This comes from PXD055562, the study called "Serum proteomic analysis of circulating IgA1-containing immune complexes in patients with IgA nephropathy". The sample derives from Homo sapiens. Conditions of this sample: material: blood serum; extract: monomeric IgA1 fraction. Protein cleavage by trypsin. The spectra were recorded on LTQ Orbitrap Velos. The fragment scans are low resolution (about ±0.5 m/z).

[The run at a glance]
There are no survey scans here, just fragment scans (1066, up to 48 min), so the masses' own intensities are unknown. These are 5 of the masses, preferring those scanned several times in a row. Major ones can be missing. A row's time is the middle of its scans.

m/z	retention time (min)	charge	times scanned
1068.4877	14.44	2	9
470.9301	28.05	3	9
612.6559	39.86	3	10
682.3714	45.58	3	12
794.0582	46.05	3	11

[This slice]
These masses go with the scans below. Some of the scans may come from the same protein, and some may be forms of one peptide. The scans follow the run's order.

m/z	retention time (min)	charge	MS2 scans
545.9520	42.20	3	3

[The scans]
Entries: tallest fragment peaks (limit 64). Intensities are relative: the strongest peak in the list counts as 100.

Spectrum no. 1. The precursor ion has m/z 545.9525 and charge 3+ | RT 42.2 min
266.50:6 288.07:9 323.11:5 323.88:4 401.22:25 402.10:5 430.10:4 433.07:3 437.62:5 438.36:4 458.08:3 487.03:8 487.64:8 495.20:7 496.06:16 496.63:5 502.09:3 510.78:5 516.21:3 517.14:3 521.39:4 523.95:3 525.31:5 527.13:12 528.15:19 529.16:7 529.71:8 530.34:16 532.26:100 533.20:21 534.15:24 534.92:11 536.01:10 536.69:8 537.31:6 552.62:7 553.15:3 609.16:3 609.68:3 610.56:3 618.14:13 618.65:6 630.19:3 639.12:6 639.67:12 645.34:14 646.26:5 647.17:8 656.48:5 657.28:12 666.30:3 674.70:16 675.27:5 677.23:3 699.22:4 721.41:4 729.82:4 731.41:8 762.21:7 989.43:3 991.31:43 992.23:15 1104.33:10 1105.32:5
Candidate: EIAGYILECENLLR 0.70
Ion assignments: 288.07 y2, 401.22 y3, 989.43 y8, 495.20 y8(2+), 534.15 b5, 647.17 b6, 496.63 b9(2+), 618.14 b11(2+), 674.70 b12(2+), 731.41 b13(2+), 516.21 b5-H2O, 402.10 y3 M+1

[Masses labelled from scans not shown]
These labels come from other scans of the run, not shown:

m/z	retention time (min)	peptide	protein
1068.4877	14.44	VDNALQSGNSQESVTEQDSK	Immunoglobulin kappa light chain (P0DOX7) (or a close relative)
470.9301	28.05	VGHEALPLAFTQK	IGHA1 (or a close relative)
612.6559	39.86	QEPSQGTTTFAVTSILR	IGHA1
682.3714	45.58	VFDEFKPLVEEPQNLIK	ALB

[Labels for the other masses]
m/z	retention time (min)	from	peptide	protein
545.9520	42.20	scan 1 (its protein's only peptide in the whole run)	EIAGYILECENLLR (uncertain)	DST, if the peptide is right (rests on one peptide)
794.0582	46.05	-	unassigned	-